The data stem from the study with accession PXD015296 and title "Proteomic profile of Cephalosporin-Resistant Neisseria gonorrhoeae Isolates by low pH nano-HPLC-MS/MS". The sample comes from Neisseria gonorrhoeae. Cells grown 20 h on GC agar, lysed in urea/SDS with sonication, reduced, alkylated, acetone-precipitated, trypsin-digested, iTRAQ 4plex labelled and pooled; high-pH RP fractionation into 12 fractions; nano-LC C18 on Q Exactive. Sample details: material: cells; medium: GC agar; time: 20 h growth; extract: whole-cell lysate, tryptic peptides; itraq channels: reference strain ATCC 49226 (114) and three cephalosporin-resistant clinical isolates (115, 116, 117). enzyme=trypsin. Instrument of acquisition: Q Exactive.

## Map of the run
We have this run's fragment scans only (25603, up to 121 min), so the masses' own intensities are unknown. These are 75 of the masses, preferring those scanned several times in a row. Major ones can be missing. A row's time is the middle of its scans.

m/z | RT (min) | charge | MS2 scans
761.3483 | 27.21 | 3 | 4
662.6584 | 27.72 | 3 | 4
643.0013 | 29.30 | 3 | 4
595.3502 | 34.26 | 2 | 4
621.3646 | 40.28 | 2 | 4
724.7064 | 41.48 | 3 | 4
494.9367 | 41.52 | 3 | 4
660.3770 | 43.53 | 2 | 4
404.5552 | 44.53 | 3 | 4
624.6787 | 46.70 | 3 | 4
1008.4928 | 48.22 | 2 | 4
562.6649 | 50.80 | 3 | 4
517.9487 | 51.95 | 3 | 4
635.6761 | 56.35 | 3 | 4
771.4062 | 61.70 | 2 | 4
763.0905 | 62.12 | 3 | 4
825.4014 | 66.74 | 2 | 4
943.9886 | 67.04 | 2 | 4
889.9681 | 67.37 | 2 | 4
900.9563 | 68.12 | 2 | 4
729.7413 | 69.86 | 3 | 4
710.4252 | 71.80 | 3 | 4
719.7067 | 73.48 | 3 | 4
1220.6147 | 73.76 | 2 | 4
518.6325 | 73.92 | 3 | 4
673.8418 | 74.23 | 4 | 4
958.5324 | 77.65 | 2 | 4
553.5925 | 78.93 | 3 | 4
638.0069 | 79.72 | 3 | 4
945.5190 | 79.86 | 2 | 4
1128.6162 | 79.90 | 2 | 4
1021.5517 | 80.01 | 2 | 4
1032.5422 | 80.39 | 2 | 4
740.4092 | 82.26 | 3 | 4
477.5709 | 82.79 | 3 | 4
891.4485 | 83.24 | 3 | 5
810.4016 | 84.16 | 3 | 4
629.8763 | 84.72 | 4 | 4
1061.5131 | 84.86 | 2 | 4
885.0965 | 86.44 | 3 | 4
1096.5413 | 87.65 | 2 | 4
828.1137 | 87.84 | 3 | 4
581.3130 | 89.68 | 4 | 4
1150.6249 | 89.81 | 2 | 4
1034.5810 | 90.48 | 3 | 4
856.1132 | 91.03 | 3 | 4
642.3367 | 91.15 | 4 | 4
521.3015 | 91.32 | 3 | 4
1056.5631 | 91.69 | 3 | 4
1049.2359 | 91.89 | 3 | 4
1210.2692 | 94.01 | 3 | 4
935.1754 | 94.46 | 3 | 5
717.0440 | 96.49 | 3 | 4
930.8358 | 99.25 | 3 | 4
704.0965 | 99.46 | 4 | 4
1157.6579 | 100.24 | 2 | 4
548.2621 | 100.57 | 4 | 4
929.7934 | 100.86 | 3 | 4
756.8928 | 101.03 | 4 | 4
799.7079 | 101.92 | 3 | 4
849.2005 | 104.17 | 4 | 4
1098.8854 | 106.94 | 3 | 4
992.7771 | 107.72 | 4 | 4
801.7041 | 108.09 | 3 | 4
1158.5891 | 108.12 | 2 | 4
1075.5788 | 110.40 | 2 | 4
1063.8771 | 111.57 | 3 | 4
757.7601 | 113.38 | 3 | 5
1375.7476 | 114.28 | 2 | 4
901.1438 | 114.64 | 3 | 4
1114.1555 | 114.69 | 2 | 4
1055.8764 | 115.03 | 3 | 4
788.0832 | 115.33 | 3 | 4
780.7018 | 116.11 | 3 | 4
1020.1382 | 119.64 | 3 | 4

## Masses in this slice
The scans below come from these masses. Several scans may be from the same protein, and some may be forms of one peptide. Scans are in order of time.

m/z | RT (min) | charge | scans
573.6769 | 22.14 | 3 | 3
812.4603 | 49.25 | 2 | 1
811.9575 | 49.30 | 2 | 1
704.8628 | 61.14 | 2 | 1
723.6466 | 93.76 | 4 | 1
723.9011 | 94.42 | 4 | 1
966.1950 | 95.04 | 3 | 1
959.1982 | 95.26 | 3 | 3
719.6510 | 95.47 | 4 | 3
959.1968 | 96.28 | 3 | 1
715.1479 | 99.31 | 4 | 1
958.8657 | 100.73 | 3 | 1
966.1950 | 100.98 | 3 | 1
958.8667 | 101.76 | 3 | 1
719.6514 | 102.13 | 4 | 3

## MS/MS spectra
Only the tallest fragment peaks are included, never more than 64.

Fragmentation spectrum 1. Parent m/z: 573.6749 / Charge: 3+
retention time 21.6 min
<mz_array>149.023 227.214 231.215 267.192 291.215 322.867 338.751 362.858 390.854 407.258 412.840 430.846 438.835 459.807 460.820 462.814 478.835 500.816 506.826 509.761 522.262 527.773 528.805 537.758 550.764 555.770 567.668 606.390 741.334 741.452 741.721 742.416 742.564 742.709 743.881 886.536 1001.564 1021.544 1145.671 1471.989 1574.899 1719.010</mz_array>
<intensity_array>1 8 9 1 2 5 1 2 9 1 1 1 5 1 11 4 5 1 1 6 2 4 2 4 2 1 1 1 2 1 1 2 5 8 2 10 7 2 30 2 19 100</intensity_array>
Proposed sequence: no reliable match

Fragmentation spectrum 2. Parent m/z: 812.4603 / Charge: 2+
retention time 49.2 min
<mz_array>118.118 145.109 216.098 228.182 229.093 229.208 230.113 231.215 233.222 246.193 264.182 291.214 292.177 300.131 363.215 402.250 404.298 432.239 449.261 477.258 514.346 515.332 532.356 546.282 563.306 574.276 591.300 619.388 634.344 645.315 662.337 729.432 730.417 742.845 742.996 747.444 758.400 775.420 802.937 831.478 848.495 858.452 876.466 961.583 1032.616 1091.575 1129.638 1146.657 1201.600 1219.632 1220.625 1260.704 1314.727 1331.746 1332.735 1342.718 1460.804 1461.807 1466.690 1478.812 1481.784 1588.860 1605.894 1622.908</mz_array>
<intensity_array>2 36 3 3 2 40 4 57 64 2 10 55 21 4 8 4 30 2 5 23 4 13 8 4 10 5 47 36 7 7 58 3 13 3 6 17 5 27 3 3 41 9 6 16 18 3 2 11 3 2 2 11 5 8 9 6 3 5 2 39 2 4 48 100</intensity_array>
Proposed sequence: [iTRAQ4plex]-FANNALTQSQIK[iTRAQ4plex] via the M+1 peak
Confidence: near certain
Protein: Lipoprotein (WHOF_00566, A0AB74ECP7)
Fragment matches:
cleaved tag 145.109
internal QS 216.098
internal NN 229.093
internal TQ 230.113
a1 264.182
y1 291.214
b1 292.177
internal ANN 300.131
b2 363.215
y2 404.298
a3 449.261
b3 477.258
y3-18 514.346
y3-17 515.332
y3 532.356
a4 563.306
b4-17 574.276
b4 591.300
y4 619.388
a5 634.344
b5-17 645.315
b5 662.337
y5-18 729.432
y5-17 730.417
y5 747.444
b6-17 758.400
b6 775.420
y6 848.495
b7-18 858.452
b7 876.466
y7 961.583
y8 1032.616
y9-17 1129.638
y9 1146.657
b10-18 1201.600
y10 1260.704
y11 1331.746
prec 1622.908

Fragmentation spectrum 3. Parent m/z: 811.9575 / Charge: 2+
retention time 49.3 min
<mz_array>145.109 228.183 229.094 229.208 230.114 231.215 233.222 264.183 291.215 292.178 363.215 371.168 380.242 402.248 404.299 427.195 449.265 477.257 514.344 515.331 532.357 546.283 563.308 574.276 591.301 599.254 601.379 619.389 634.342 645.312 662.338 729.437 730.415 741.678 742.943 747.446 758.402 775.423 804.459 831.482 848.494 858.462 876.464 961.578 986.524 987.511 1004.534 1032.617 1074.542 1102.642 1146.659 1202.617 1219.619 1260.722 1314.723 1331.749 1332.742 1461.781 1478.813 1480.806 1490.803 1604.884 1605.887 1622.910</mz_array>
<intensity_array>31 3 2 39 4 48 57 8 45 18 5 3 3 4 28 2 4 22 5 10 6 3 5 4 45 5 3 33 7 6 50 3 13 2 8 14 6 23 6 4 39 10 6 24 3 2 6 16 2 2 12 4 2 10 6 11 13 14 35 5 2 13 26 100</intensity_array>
Proposed sequence: [iTRAQ4plex]-FANNALTQSQIK[iTRAQ4plex]
Confidence: near certain
Protein: Lipoprotein (WHOF_00566, A0AB74ECP7)
Fragment matches:
cleaved tag 145.109
internal NN 229.094
internal TQ 230.114
a1 264.183
y1 291.215
b1 292.178
b2 363.215
internal ANNA 371.168
y2 404.299
a3 449.265
b3 477.257
y3-18 514.344
y3-17 515.331
y3 532.357
a4 563.308
b4-17 574.276
b4 591.301
y4-18 601.379
y4 619.389
a5 634.342
b5-17 645.312
b5 662.338
y5-18 729.437
y5-17 730.415
y5 747.446
b6 775.423
y6 848.494
b7-18 858.462
b7 876.464
y7 961.578
b8-18 986.524
b8 1004.534
y8 1032.617
b9-17 1074.542
y9 1146.659
b10 1219.619
y11-17 1314.723
y11 1331.749
y11 isotope 1332.742
prec 1622.910

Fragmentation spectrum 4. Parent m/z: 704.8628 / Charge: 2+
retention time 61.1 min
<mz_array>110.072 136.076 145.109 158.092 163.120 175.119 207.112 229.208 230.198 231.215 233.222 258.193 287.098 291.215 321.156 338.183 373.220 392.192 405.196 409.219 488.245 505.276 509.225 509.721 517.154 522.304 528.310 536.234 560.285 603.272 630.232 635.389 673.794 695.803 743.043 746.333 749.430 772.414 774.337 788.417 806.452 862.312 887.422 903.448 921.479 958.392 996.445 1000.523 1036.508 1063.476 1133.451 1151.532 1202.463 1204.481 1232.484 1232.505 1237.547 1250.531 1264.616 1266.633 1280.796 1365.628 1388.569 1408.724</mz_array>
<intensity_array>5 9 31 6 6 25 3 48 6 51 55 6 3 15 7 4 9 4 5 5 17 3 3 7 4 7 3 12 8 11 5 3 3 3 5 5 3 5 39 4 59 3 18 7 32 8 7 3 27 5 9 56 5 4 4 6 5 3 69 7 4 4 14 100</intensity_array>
Proposed sequence: [iTRAQ4plex]-IDDDGNILAYR
Confidence: near certain
Protein: Lipoprotein (WHOF_00566, A0AB74ECP7)
Fragment matches:
immonium Y 136.076
cleaved tag 145.109
y1-17 158.092
y1 175.119
a1 230.198
b1 258.193
internal DGN 287.098
y2-17 321.156
y2 338.183
b2 373.220
y3-17 392.192
y3 409.219
b3 488.245
y4-17 505.276
y4 522.304
b4 603.272
y5 635.389
y6 749.430
b6 774.337
y7 806.452
b7 887.422
y8 921.479
y9 1036.508
y10 1151.532
prec 1408.724

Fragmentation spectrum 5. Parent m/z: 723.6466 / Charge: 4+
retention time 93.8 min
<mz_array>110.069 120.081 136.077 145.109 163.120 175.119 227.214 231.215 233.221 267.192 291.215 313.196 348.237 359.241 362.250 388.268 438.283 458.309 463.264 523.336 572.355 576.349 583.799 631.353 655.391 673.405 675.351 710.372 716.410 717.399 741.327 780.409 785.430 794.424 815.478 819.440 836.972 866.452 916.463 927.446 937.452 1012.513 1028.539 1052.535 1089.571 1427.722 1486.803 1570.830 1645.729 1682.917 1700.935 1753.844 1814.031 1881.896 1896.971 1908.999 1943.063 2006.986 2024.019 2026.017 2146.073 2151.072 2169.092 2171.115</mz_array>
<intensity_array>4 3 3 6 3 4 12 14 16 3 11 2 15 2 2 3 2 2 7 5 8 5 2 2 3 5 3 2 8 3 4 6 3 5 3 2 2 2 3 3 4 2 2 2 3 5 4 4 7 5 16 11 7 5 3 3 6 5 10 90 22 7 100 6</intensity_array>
Proposed sequence: [iTRAQ4plex]-LTVNTPAEEK[iTRAQ4plex]DTLLQAVGM[Oxidation]LN[Deamidated]GK[iTRAQ4plex]
Confidence: near certain
Protein: Cell division protein ZapA (zapA, A0A1D3HB09)
Fragment matches:
cleaved tag 145.109
y1 291.215
y2 348.237
b2 359.241
b3 458.309
y3 463.264
b4 572.355
y4 576.349
b5-18 655.391
b5 673.405
y6-64 716.410
y6 780.409
b12-18^2+ 785.430
b12^2+ 794.424
y7-64 815.478
b11 1486.803
b12-17 1570.830
b13-18 1682.917
b13 1700.935
b14 1814.031

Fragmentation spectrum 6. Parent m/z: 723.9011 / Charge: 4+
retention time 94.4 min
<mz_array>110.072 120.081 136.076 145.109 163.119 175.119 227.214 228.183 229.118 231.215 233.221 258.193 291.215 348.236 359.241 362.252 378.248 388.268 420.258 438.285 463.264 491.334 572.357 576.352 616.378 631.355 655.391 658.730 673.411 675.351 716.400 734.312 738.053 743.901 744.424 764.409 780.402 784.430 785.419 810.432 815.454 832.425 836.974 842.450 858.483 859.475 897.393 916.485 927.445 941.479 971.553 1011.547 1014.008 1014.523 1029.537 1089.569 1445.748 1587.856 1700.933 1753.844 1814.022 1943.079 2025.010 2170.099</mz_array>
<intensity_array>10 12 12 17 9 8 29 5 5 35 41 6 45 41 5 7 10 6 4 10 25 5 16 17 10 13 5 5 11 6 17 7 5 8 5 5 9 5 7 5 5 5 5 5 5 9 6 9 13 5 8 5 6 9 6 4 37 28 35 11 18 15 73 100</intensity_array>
Proposed sequence: [iTRAQ4plex]-LTVNTPAEEK[iTRAQ4plex]DTLLQAVGM[Oxidation]LN[Deamidated]GK[iTRAQ4plex] via the M+1 peak
Confidence: very likely
Protein: Cell division protein ZapA (zapA, A0A1D3HB09)
Fragment matches:
cleaved tag 145.109
b1 258.193
y1 291.215
y2 348.236
b2 359.241
y3 463.264
b4 572.357
y4 576.352
b5-18 655.391
b5 673.411
b11^2+ 743.901
y6 780.402
b12-18^2+ 785.419
b13-17^2+ 842.450
b15^2+ 971.553
b12 1587.856
b13 1700.933
b14 1814.022

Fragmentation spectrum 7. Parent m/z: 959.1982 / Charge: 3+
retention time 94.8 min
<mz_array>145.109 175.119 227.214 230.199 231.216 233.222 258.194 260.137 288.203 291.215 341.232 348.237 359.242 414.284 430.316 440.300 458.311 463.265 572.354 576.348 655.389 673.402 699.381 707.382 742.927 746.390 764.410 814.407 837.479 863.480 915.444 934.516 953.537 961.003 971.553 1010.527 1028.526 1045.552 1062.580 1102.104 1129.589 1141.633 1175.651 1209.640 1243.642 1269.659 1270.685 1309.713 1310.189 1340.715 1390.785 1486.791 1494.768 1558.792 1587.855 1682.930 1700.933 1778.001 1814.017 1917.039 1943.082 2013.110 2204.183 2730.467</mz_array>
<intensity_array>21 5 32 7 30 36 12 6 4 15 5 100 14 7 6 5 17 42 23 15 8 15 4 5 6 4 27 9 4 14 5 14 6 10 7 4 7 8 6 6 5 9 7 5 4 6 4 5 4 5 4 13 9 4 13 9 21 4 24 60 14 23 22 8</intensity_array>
Against scan 5, the neutral mass is about 15.98 Da lighter. Shared peaks include scan 5's b5, b11, b13, b14, y1, y2, y3 and y4. Shifted by that mass: scan 5's y6 to 764.410.
Proposed sequence: [iTRAQ4plex]-LTVNTPAEEK[iTRAQ4plex]DTLLQAVGMLN[Deamidated]GK[iTRAQ4plex]
Confidence: near certain
Protein: Cell division protein ZapA (zapA, A0A1D3HB09)
Fragment matches:
cleaved tag 145.109
a1 230.199
b1 258.194
y1 291.215
b2-18 341.232
y2 348.237
b2 359.242
a3 430.316
b3-18 440.300
b3 458.311
y3 463.265
b4 572.354
y4 576.348
b5-18 655.389
b5 673.402
internal PAEEK[iTRAQ4plex] 699.381
y5 707.382
y6 764.410
internal PAEEK[iTRAQ4plex]D 814.407
y7 863.480
y8 934.516
y15^2+ 953.537
y9-17 1045.552
y9 1062.580
y18^2+ 1102.104
y10 1175.651
y20^2+ 1209.640
y22^2+ 1309.713
b11 1486.791
b12 1587.855
b13-18 1682.930
b13 1700.933
b14 1814.017
b16 2013.110

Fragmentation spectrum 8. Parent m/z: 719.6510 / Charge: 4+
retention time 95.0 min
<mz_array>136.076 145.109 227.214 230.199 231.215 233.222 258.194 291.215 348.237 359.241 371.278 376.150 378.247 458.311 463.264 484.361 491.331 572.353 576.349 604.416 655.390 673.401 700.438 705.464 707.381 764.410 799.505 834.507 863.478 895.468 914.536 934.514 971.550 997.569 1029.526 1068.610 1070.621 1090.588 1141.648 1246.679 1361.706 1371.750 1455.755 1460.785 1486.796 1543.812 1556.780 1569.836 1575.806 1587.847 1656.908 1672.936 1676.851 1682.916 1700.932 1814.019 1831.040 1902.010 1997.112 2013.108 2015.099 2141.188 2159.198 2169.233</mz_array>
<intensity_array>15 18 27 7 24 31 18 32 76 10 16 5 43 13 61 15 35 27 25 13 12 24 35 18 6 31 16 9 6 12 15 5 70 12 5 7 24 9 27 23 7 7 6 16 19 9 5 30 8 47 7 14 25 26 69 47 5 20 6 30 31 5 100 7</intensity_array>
The same neutral mass as scan 7, at another charge and at about the same time. Shared peaks include scan 7's b16, y1, y2, y3, y4, y6, y7 and y8.
Proposed sequence: [iTRAQ4plex]-LTVNTPAEEK[iTRAQ4plex]DTLLQAVGMLN[Deamidated]GK[iTRAQ4plex]
Confidence: near certain
Protein: Cell division protein ZapA (zapA, A0A1D3HB09)
Fragment matches:
cleaved tag 145.109
a1 230.199
b1 258.194
y1 291.215
y2 348.237
b2 359.241
b3 458.311
y3 463.264
b4 572.353
y4 576.349
b5-18 655.390
b5 673.401
y6 764.410
y7 863.478
y8 934.514
b15^2+ 971.550
b11 1486.796
b12-18 1569.836
b12 1587.847
a13 1672.936
b13-18 1682.916
b13 1700.932
b14 1814.019
b16 2013.108

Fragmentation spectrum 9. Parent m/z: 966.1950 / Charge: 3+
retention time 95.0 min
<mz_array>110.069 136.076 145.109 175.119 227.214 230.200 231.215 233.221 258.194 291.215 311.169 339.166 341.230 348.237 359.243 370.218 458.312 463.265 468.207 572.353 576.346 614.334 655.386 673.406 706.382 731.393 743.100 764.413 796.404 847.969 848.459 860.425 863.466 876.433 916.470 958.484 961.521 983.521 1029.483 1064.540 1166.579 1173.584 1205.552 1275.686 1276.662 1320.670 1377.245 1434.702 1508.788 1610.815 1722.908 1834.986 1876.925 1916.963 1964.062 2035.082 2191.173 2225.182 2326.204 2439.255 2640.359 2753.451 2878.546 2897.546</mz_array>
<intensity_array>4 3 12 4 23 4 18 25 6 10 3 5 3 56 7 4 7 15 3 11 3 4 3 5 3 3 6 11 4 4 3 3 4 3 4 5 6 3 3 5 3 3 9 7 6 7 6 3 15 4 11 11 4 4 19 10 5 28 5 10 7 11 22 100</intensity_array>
Compared with scan 8, this peptide measures about 20.99 Da heavier. Recurring here: that scan's b1, b2, b3, b4, b5, y1 and y2.
Proposed sequence: [iTRAQ4plex]-LTVNTPAEEK[iTRAQ4plex]DTLLQAVGMLNGK[iTRAQ4plex] + a sodium ion in place of a proton (+21.982 Da) (site open)
Confidence: very likely
Protein: Cell division protein ZapA (zapA, A0A1D3HB09)
Fragment matches:
cleaved tag 145.109
a1 230.200
b1 258.194
y1 291.215
b2-18 341.230
y2 348.237
b2 359.243
b3 458.312
b4 572.353
b5-18 655.386
b5 673.406
b12-18^2+ 796.404
b11 1508.788
b13 1722.908
b15 1964.062
b16 2035.082
b18 2191.173
y20 2439.255

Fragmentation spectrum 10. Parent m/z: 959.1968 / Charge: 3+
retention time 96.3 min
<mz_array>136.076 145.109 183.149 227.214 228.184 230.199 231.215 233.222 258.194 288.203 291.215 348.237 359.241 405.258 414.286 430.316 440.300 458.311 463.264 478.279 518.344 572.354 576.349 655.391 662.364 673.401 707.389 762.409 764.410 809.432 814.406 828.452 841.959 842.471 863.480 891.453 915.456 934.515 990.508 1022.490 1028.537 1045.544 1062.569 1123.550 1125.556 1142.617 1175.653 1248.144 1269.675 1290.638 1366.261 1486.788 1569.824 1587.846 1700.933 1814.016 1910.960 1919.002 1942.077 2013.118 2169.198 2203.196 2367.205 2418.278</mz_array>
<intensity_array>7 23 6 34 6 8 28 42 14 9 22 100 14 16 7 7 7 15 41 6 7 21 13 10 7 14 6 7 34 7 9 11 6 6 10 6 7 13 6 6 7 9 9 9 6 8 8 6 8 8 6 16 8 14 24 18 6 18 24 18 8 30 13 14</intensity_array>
Same precursor as scan 7, but 2 min later. Recurring here: scan 7's y3, y4, y5, y6, y7, y8, y9 and y10.
Proposed sequence: [iTRAQ4plex]-LTVNTPAEEK[iTRAQ4plex]DTLLQAVGMLN[Deamidated]GK[iTRAQ4plex]
Confidence: near certain
Protein: Cell division protein ZapA (zapA, A0A1D3HB09)
Fragment matches:
cleaved tag 145.109
a1 230.199
b1 258.194
y1 291.215
y2 348.237
b2 359.241
a3 430.316
b3-18 440.300
b3 458.311
y3 463.264
b4 572.354
y4 576.349
b5-18 655.391
b5 673.401
y5 707.389
y6 764.410
internal PAEEK[iTRAQ4plex]D 814.406
b13-18^2+ 841.959
y7 863.480
y8 934.515
y9-17 1045.544
y9 1062.569
y10 1175.653
b11 1486.788
b12 1587.846
b13 1700.933
b14 1814.016
b15 1942.077
b16 2013.118
b18 2169.198
y18 2203.196
y20 2418.278

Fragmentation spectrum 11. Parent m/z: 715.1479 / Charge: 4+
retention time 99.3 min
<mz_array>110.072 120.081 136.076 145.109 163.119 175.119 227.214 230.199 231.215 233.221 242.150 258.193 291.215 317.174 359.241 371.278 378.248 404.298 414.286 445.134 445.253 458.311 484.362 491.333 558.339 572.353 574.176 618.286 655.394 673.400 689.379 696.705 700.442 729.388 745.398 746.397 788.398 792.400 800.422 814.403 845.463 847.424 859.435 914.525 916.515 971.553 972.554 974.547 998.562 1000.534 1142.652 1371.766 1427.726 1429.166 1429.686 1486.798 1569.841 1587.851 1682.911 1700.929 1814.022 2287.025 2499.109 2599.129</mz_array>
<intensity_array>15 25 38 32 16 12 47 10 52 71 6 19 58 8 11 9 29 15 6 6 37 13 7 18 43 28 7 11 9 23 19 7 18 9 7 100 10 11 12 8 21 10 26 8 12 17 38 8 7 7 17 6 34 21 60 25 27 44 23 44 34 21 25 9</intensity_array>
Against scan 10, this peptide measures about 18.01 Da lighter. Recurring here: that scan's b3, b4, b5, b11, b12, b13, b14 and y1. Moved by the same mass: scan 10's y3 to 445.253, y4 to 558.339, y5 to 689.379, y6 to 746.397, y7 to 845.463.
Proposed sequence: [iTRAQ4plex]-LTVNTPAEEK[iTRAQ4plex]DTLLQAVGMLN[Ammonia-loss]GK[iTRAQ4plex]
Confidence: likely
Protein: Cell division protein ZapA (zapA, A0A1D3HB09), if the peptide is right
Fragment matches:
cleaved tag 145.109
a1 230.199
internal LQ 242.150
b1 258.193
y1 291.215
b2 359.241
y3 445.253
b3 458.311
y4 558.339
b4 572.353
b5-18 655.394
b5 673.400
y5 689.379
y17^3+ 696.705
y6 746.397
internal PAEEK[iTRAQ4plex]D 814.403
y7 845.463
y8 916.515
b15^2+ 971.553
b16-17^2+ 998.562
y16-17^2+ 1000.534
b10 1371.766
b11 1486.798
b12-18 1569.841
b12 1587.851
b13-18 1682.911
b13 1700.929
b14 1814.022

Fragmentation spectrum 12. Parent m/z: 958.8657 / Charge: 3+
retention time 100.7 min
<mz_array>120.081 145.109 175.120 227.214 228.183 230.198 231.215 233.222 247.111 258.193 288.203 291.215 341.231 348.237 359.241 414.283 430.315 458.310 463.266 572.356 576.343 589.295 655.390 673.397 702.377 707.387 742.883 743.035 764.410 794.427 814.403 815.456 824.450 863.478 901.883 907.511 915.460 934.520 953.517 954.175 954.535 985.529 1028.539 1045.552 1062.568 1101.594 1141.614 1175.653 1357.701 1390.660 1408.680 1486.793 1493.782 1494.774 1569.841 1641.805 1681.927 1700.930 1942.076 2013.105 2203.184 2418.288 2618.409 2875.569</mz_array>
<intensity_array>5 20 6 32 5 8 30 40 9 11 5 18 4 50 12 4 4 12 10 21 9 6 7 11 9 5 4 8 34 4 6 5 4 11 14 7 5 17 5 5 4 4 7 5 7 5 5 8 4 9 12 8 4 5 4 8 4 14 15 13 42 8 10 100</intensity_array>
Against scan 10, this peptide measures about 0.99 Da lighter. Shared peaks include scan 10's b4, b5, b11, b13, b15, b16, y1 and y2.
Proposed sequence: [iTRAQ4plex]-LTVNTPAEEK[iTRAQ4plex]DTLLQAVGMLNGK[iTRAQ4plex]
Confidence: very likely
Protein: Cell division protein ZapA (zapA, A0A1D3HB09)
Fragment matches:
cleaved tag 145.109
a1 230.198
b1 258.193
y1 291.215
b2-18 341.231
y2 348.237
b2 359.241
a3 430.315
b3 458.310
b4 572.356
b5-18 655.390
b5 673.397
b12^2+ 794.427
internal PAEEK[iTRAQ4plex]D 814.403
b14^2+ 907.511
b19-18^2+ 1141.614
b11 1486.793
b12-18 1569.841
b13 1700.930
b15 1942.076
b16 2013.105

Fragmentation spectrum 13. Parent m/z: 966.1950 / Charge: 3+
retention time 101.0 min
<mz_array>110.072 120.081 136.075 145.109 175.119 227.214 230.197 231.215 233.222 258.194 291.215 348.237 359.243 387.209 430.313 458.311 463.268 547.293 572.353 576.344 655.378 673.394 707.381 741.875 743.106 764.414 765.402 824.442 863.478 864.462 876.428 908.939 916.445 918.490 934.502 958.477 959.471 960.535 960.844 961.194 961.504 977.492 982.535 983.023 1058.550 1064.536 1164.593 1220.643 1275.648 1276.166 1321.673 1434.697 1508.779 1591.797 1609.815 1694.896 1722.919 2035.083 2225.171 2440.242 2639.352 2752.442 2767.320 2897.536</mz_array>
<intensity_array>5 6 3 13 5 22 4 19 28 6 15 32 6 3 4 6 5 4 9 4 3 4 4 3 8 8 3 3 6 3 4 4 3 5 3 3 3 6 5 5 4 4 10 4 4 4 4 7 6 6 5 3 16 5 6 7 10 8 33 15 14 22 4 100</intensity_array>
Same precursor as scan 9, but 6 min later. Recurring here: scan 9's b3, b4, b5, b11, b13, b16, y1 and y2.
Proposed sequence: [iTRAQ4plex]-LTVNTPAEEK[iTRAQ4plex]DTLLQAVGMLNGK[iTRAQ4plex], carrying a sodium ion in place of a proton (+21.982 Da) at an undetermined site
Confidence: very likely
Protein: Cell division protein ZapA (zapA, A0A1D3HB09)
Fragment matches:
cleaved tag 145.109
a1 230.197
b1 258.194
y1 291.215
y2 348.237
b2 359.243
a3 430.313
b3 458.311
b4 572.353
b5 673.394
b14^2+ 918.490
prec-17^3+ 960.535
b15^2+ 982.535
b11 1508.779
b12-18 1591.797
b12 1609.815
b13 1722.919
b16 2035.083

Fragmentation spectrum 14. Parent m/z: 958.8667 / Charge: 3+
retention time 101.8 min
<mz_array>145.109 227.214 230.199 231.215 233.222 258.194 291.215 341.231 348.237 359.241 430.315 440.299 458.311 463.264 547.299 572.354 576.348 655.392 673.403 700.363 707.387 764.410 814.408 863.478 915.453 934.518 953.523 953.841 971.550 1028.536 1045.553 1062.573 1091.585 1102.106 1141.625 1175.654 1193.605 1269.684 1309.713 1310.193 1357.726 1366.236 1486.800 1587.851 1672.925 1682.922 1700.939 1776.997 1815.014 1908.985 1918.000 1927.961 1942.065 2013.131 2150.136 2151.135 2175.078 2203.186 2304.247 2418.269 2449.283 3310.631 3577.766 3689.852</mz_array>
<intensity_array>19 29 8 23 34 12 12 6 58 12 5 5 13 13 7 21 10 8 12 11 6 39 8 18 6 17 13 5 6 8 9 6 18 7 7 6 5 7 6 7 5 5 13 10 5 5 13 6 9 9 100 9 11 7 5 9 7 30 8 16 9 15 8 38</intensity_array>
Same precursor as scan 12. Recurring here: scan 12's b4, b5, b11, b13, b15, b16, y1 and y2.
Proposed sequence: [iTRAQ4plex]-LTVNTPAEEK[iTRAQ4plex]DTLLQAVGMLNGK[iTRAQ4plex]
Confidence: near certain
Protein: Cell division protein ZapA (zapA, A0A1D3HB09)
Fragment matches:
cleaved tag 145.109
a1 230.199
b1 258.194
y1 291.215
b2-18 341.231
y2 348.237
b2 359.241
a3 430.315
b3-18 440.299
b3 458.311
b4 572.354
b5-18 655.392
b5 673.403
internal PAEEK[iTRAQ4plex]D 814.408
b15^2+ 971.550
b19-18^2+ 1141.625
b11 1486.800
b12 1587.851
b13-18 1682.922
b13 1700.939
b15 1942.065
b16 2013.131

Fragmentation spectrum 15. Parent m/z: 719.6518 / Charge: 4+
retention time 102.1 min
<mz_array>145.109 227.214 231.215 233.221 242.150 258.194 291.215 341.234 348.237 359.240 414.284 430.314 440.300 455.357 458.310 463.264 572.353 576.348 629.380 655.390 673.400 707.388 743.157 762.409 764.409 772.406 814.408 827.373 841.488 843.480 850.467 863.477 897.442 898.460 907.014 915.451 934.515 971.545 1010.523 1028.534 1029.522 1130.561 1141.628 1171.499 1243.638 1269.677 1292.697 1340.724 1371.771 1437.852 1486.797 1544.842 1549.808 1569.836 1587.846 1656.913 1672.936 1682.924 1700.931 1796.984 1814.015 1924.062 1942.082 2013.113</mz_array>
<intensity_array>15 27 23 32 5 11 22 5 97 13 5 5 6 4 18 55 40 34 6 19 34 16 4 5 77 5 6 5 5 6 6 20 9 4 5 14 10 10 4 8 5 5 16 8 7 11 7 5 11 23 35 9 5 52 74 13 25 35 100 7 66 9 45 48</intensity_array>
The same precursor as scan 8, but 7 min later. Shared peaks include that scan's b16, y1, y2, y3, y4, y6, y7 and y8.
Proposed sequence: [iTRAQ4plex]-LTVNTPAEEK[iTRAQ4plex]DTLLQAVGMLN[Deamidated]GK[iTRAQ4plex]
Confidence: near certain
Protein: Cell division protein ZapA (zapA, A0A1D3HB09)
Fragment matches:
cleaved tag 145.109
internal LQ 242.150
b1 258.194
y1 291.215
b2-18 341.234
y2 348.237
b2 359.240
a3 430.314
b3-18 440.300
b3 458.310
y3 463.264
b4 572.353
y4 576.348
b5-18 655.390
b5 673.400
y5 707.388
y6 764.409
internal PAEEK[iTRAQ4plex]D 814.408
b7 841.488
y7 863.477
y8 934.515
b15^2+ 971.545
b19-18^2+ 1141.628
b10 1371.771
b11 1486.797
b12-18 1569.836
b12 1587.846
a13 1672.936
b13-18 1682.924
b13 1700.931
b14-17 1796.984
b14 1814.015
b15-18 1924.062
b15 1942.082
b16 2013.113

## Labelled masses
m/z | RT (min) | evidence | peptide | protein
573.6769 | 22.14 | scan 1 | unknown | -
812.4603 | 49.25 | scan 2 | [iTRAQ4plex]-FANNALTQSQIK[iTRAQ4plex] via the M+1 peak | Lipoprotein (A0AB74ECP7)
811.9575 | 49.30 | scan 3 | [iTRAQ4plex]-FANNALTQSQIK[iTRAQ4plex] | Lipoprotein (A0AB74ECP7)
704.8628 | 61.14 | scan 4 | [iTRAQ4plex]-IDDDGNILAYR | Lipoprotein (A0AB74ECP7)
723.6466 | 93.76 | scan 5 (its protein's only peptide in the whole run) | [iTRAQ4plex]-LTVNTPAEEK[iTRAQ4plex]DTLLQAVGM[Oxidation]LN[Deamidated]GK[iTRAQ4plex] | zapA (rests on one peptide)
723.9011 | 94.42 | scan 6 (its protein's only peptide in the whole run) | [iTRAQ4plex]-LTVNTPAEEK[iTRAQ4plex]DTLLQAVGM[Oxidation]LN[Deamidated]GK[iTRAQ4plex] via the M+1 peak | zapA (rests on one peptide)
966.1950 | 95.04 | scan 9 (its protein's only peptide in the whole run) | [iTRAQ4plex]-LTVNTPAEEK[iTRAQ4plex]DTLLQAVGMLNGK[iTRAQ4plex] with a sodium ion in place of a proton (+21.982 Da) (unlocalised) | zapA (rests on one peptide)
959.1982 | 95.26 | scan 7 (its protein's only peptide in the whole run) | [iTRAQ4plex]-LTVNTPAEEK[iTRAQ4plex]DTLLQAVGMLN[Deamidated]GK[iTRAQ4plex] | zapA (rests on one peptide)
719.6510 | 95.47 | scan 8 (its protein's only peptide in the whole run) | [iTRAQ4plex]-LTVNTPAEEK[iTRAQ4plex]DTLLQAVGMLN[Deamidated]GK[iTRAQ4plex] | zapA (rests on one peptide)
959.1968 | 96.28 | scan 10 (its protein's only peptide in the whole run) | [iTRAQ4plex]-LTVNTPAEEK[iTRAQ4plex]DTLLQAVGMLN[Deamidated]GK[iTRAQ4plex] | zapA (rests on one peptide)
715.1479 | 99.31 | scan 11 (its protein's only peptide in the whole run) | [iTRAQ4plex]-LTVNTPAEEK[iTRAQ4plex]DTLLQAVGMLN[Ammonia-loss]GK[iTRAQ4plex] (uncertain) | zapA, if the peptide is right (rests on one peptide)
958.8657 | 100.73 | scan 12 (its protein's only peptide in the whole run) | [iTRAQ4plex]-LTVNTPAEEK[iTRAQ4plex]DTLLQAVGMLNGK[iTRAQ4plex] | zapA (rests on one peptide)
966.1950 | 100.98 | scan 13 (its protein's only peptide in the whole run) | [iTRAQ4plex]-LTVNTPAEEK[iTRAQ4plex]DTLLQAVGMLNGK[iTRAQ4plex] + a sodium ion in place of a proton (+21.982 Da) (site open) | zapA (rests on one peptide)
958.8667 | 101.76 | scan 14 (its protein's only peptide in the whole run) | [iTRAQ4plex]-LTVNTPAEEK[iTRAQ4plex]DTLLQAVGMLNGK[iTRAQ4plex] | zapA (rests on one peptide)
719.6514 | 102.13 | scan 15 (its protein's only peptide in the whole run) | [iTRAQ4plex]-LTVNTPAEEK[iTRAQ4plex]DTLLQAVGMLN[Deamidated]GK[iTRAQ4plex] | zapA (rests on one peptide)

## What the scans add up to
- Scans 2, 3 and 4: 2 peptides of Lipoprotein (WHOF_00566, A0AB74ECP7). These scans cover residues 55-65 and 74-85 of its 154 residues.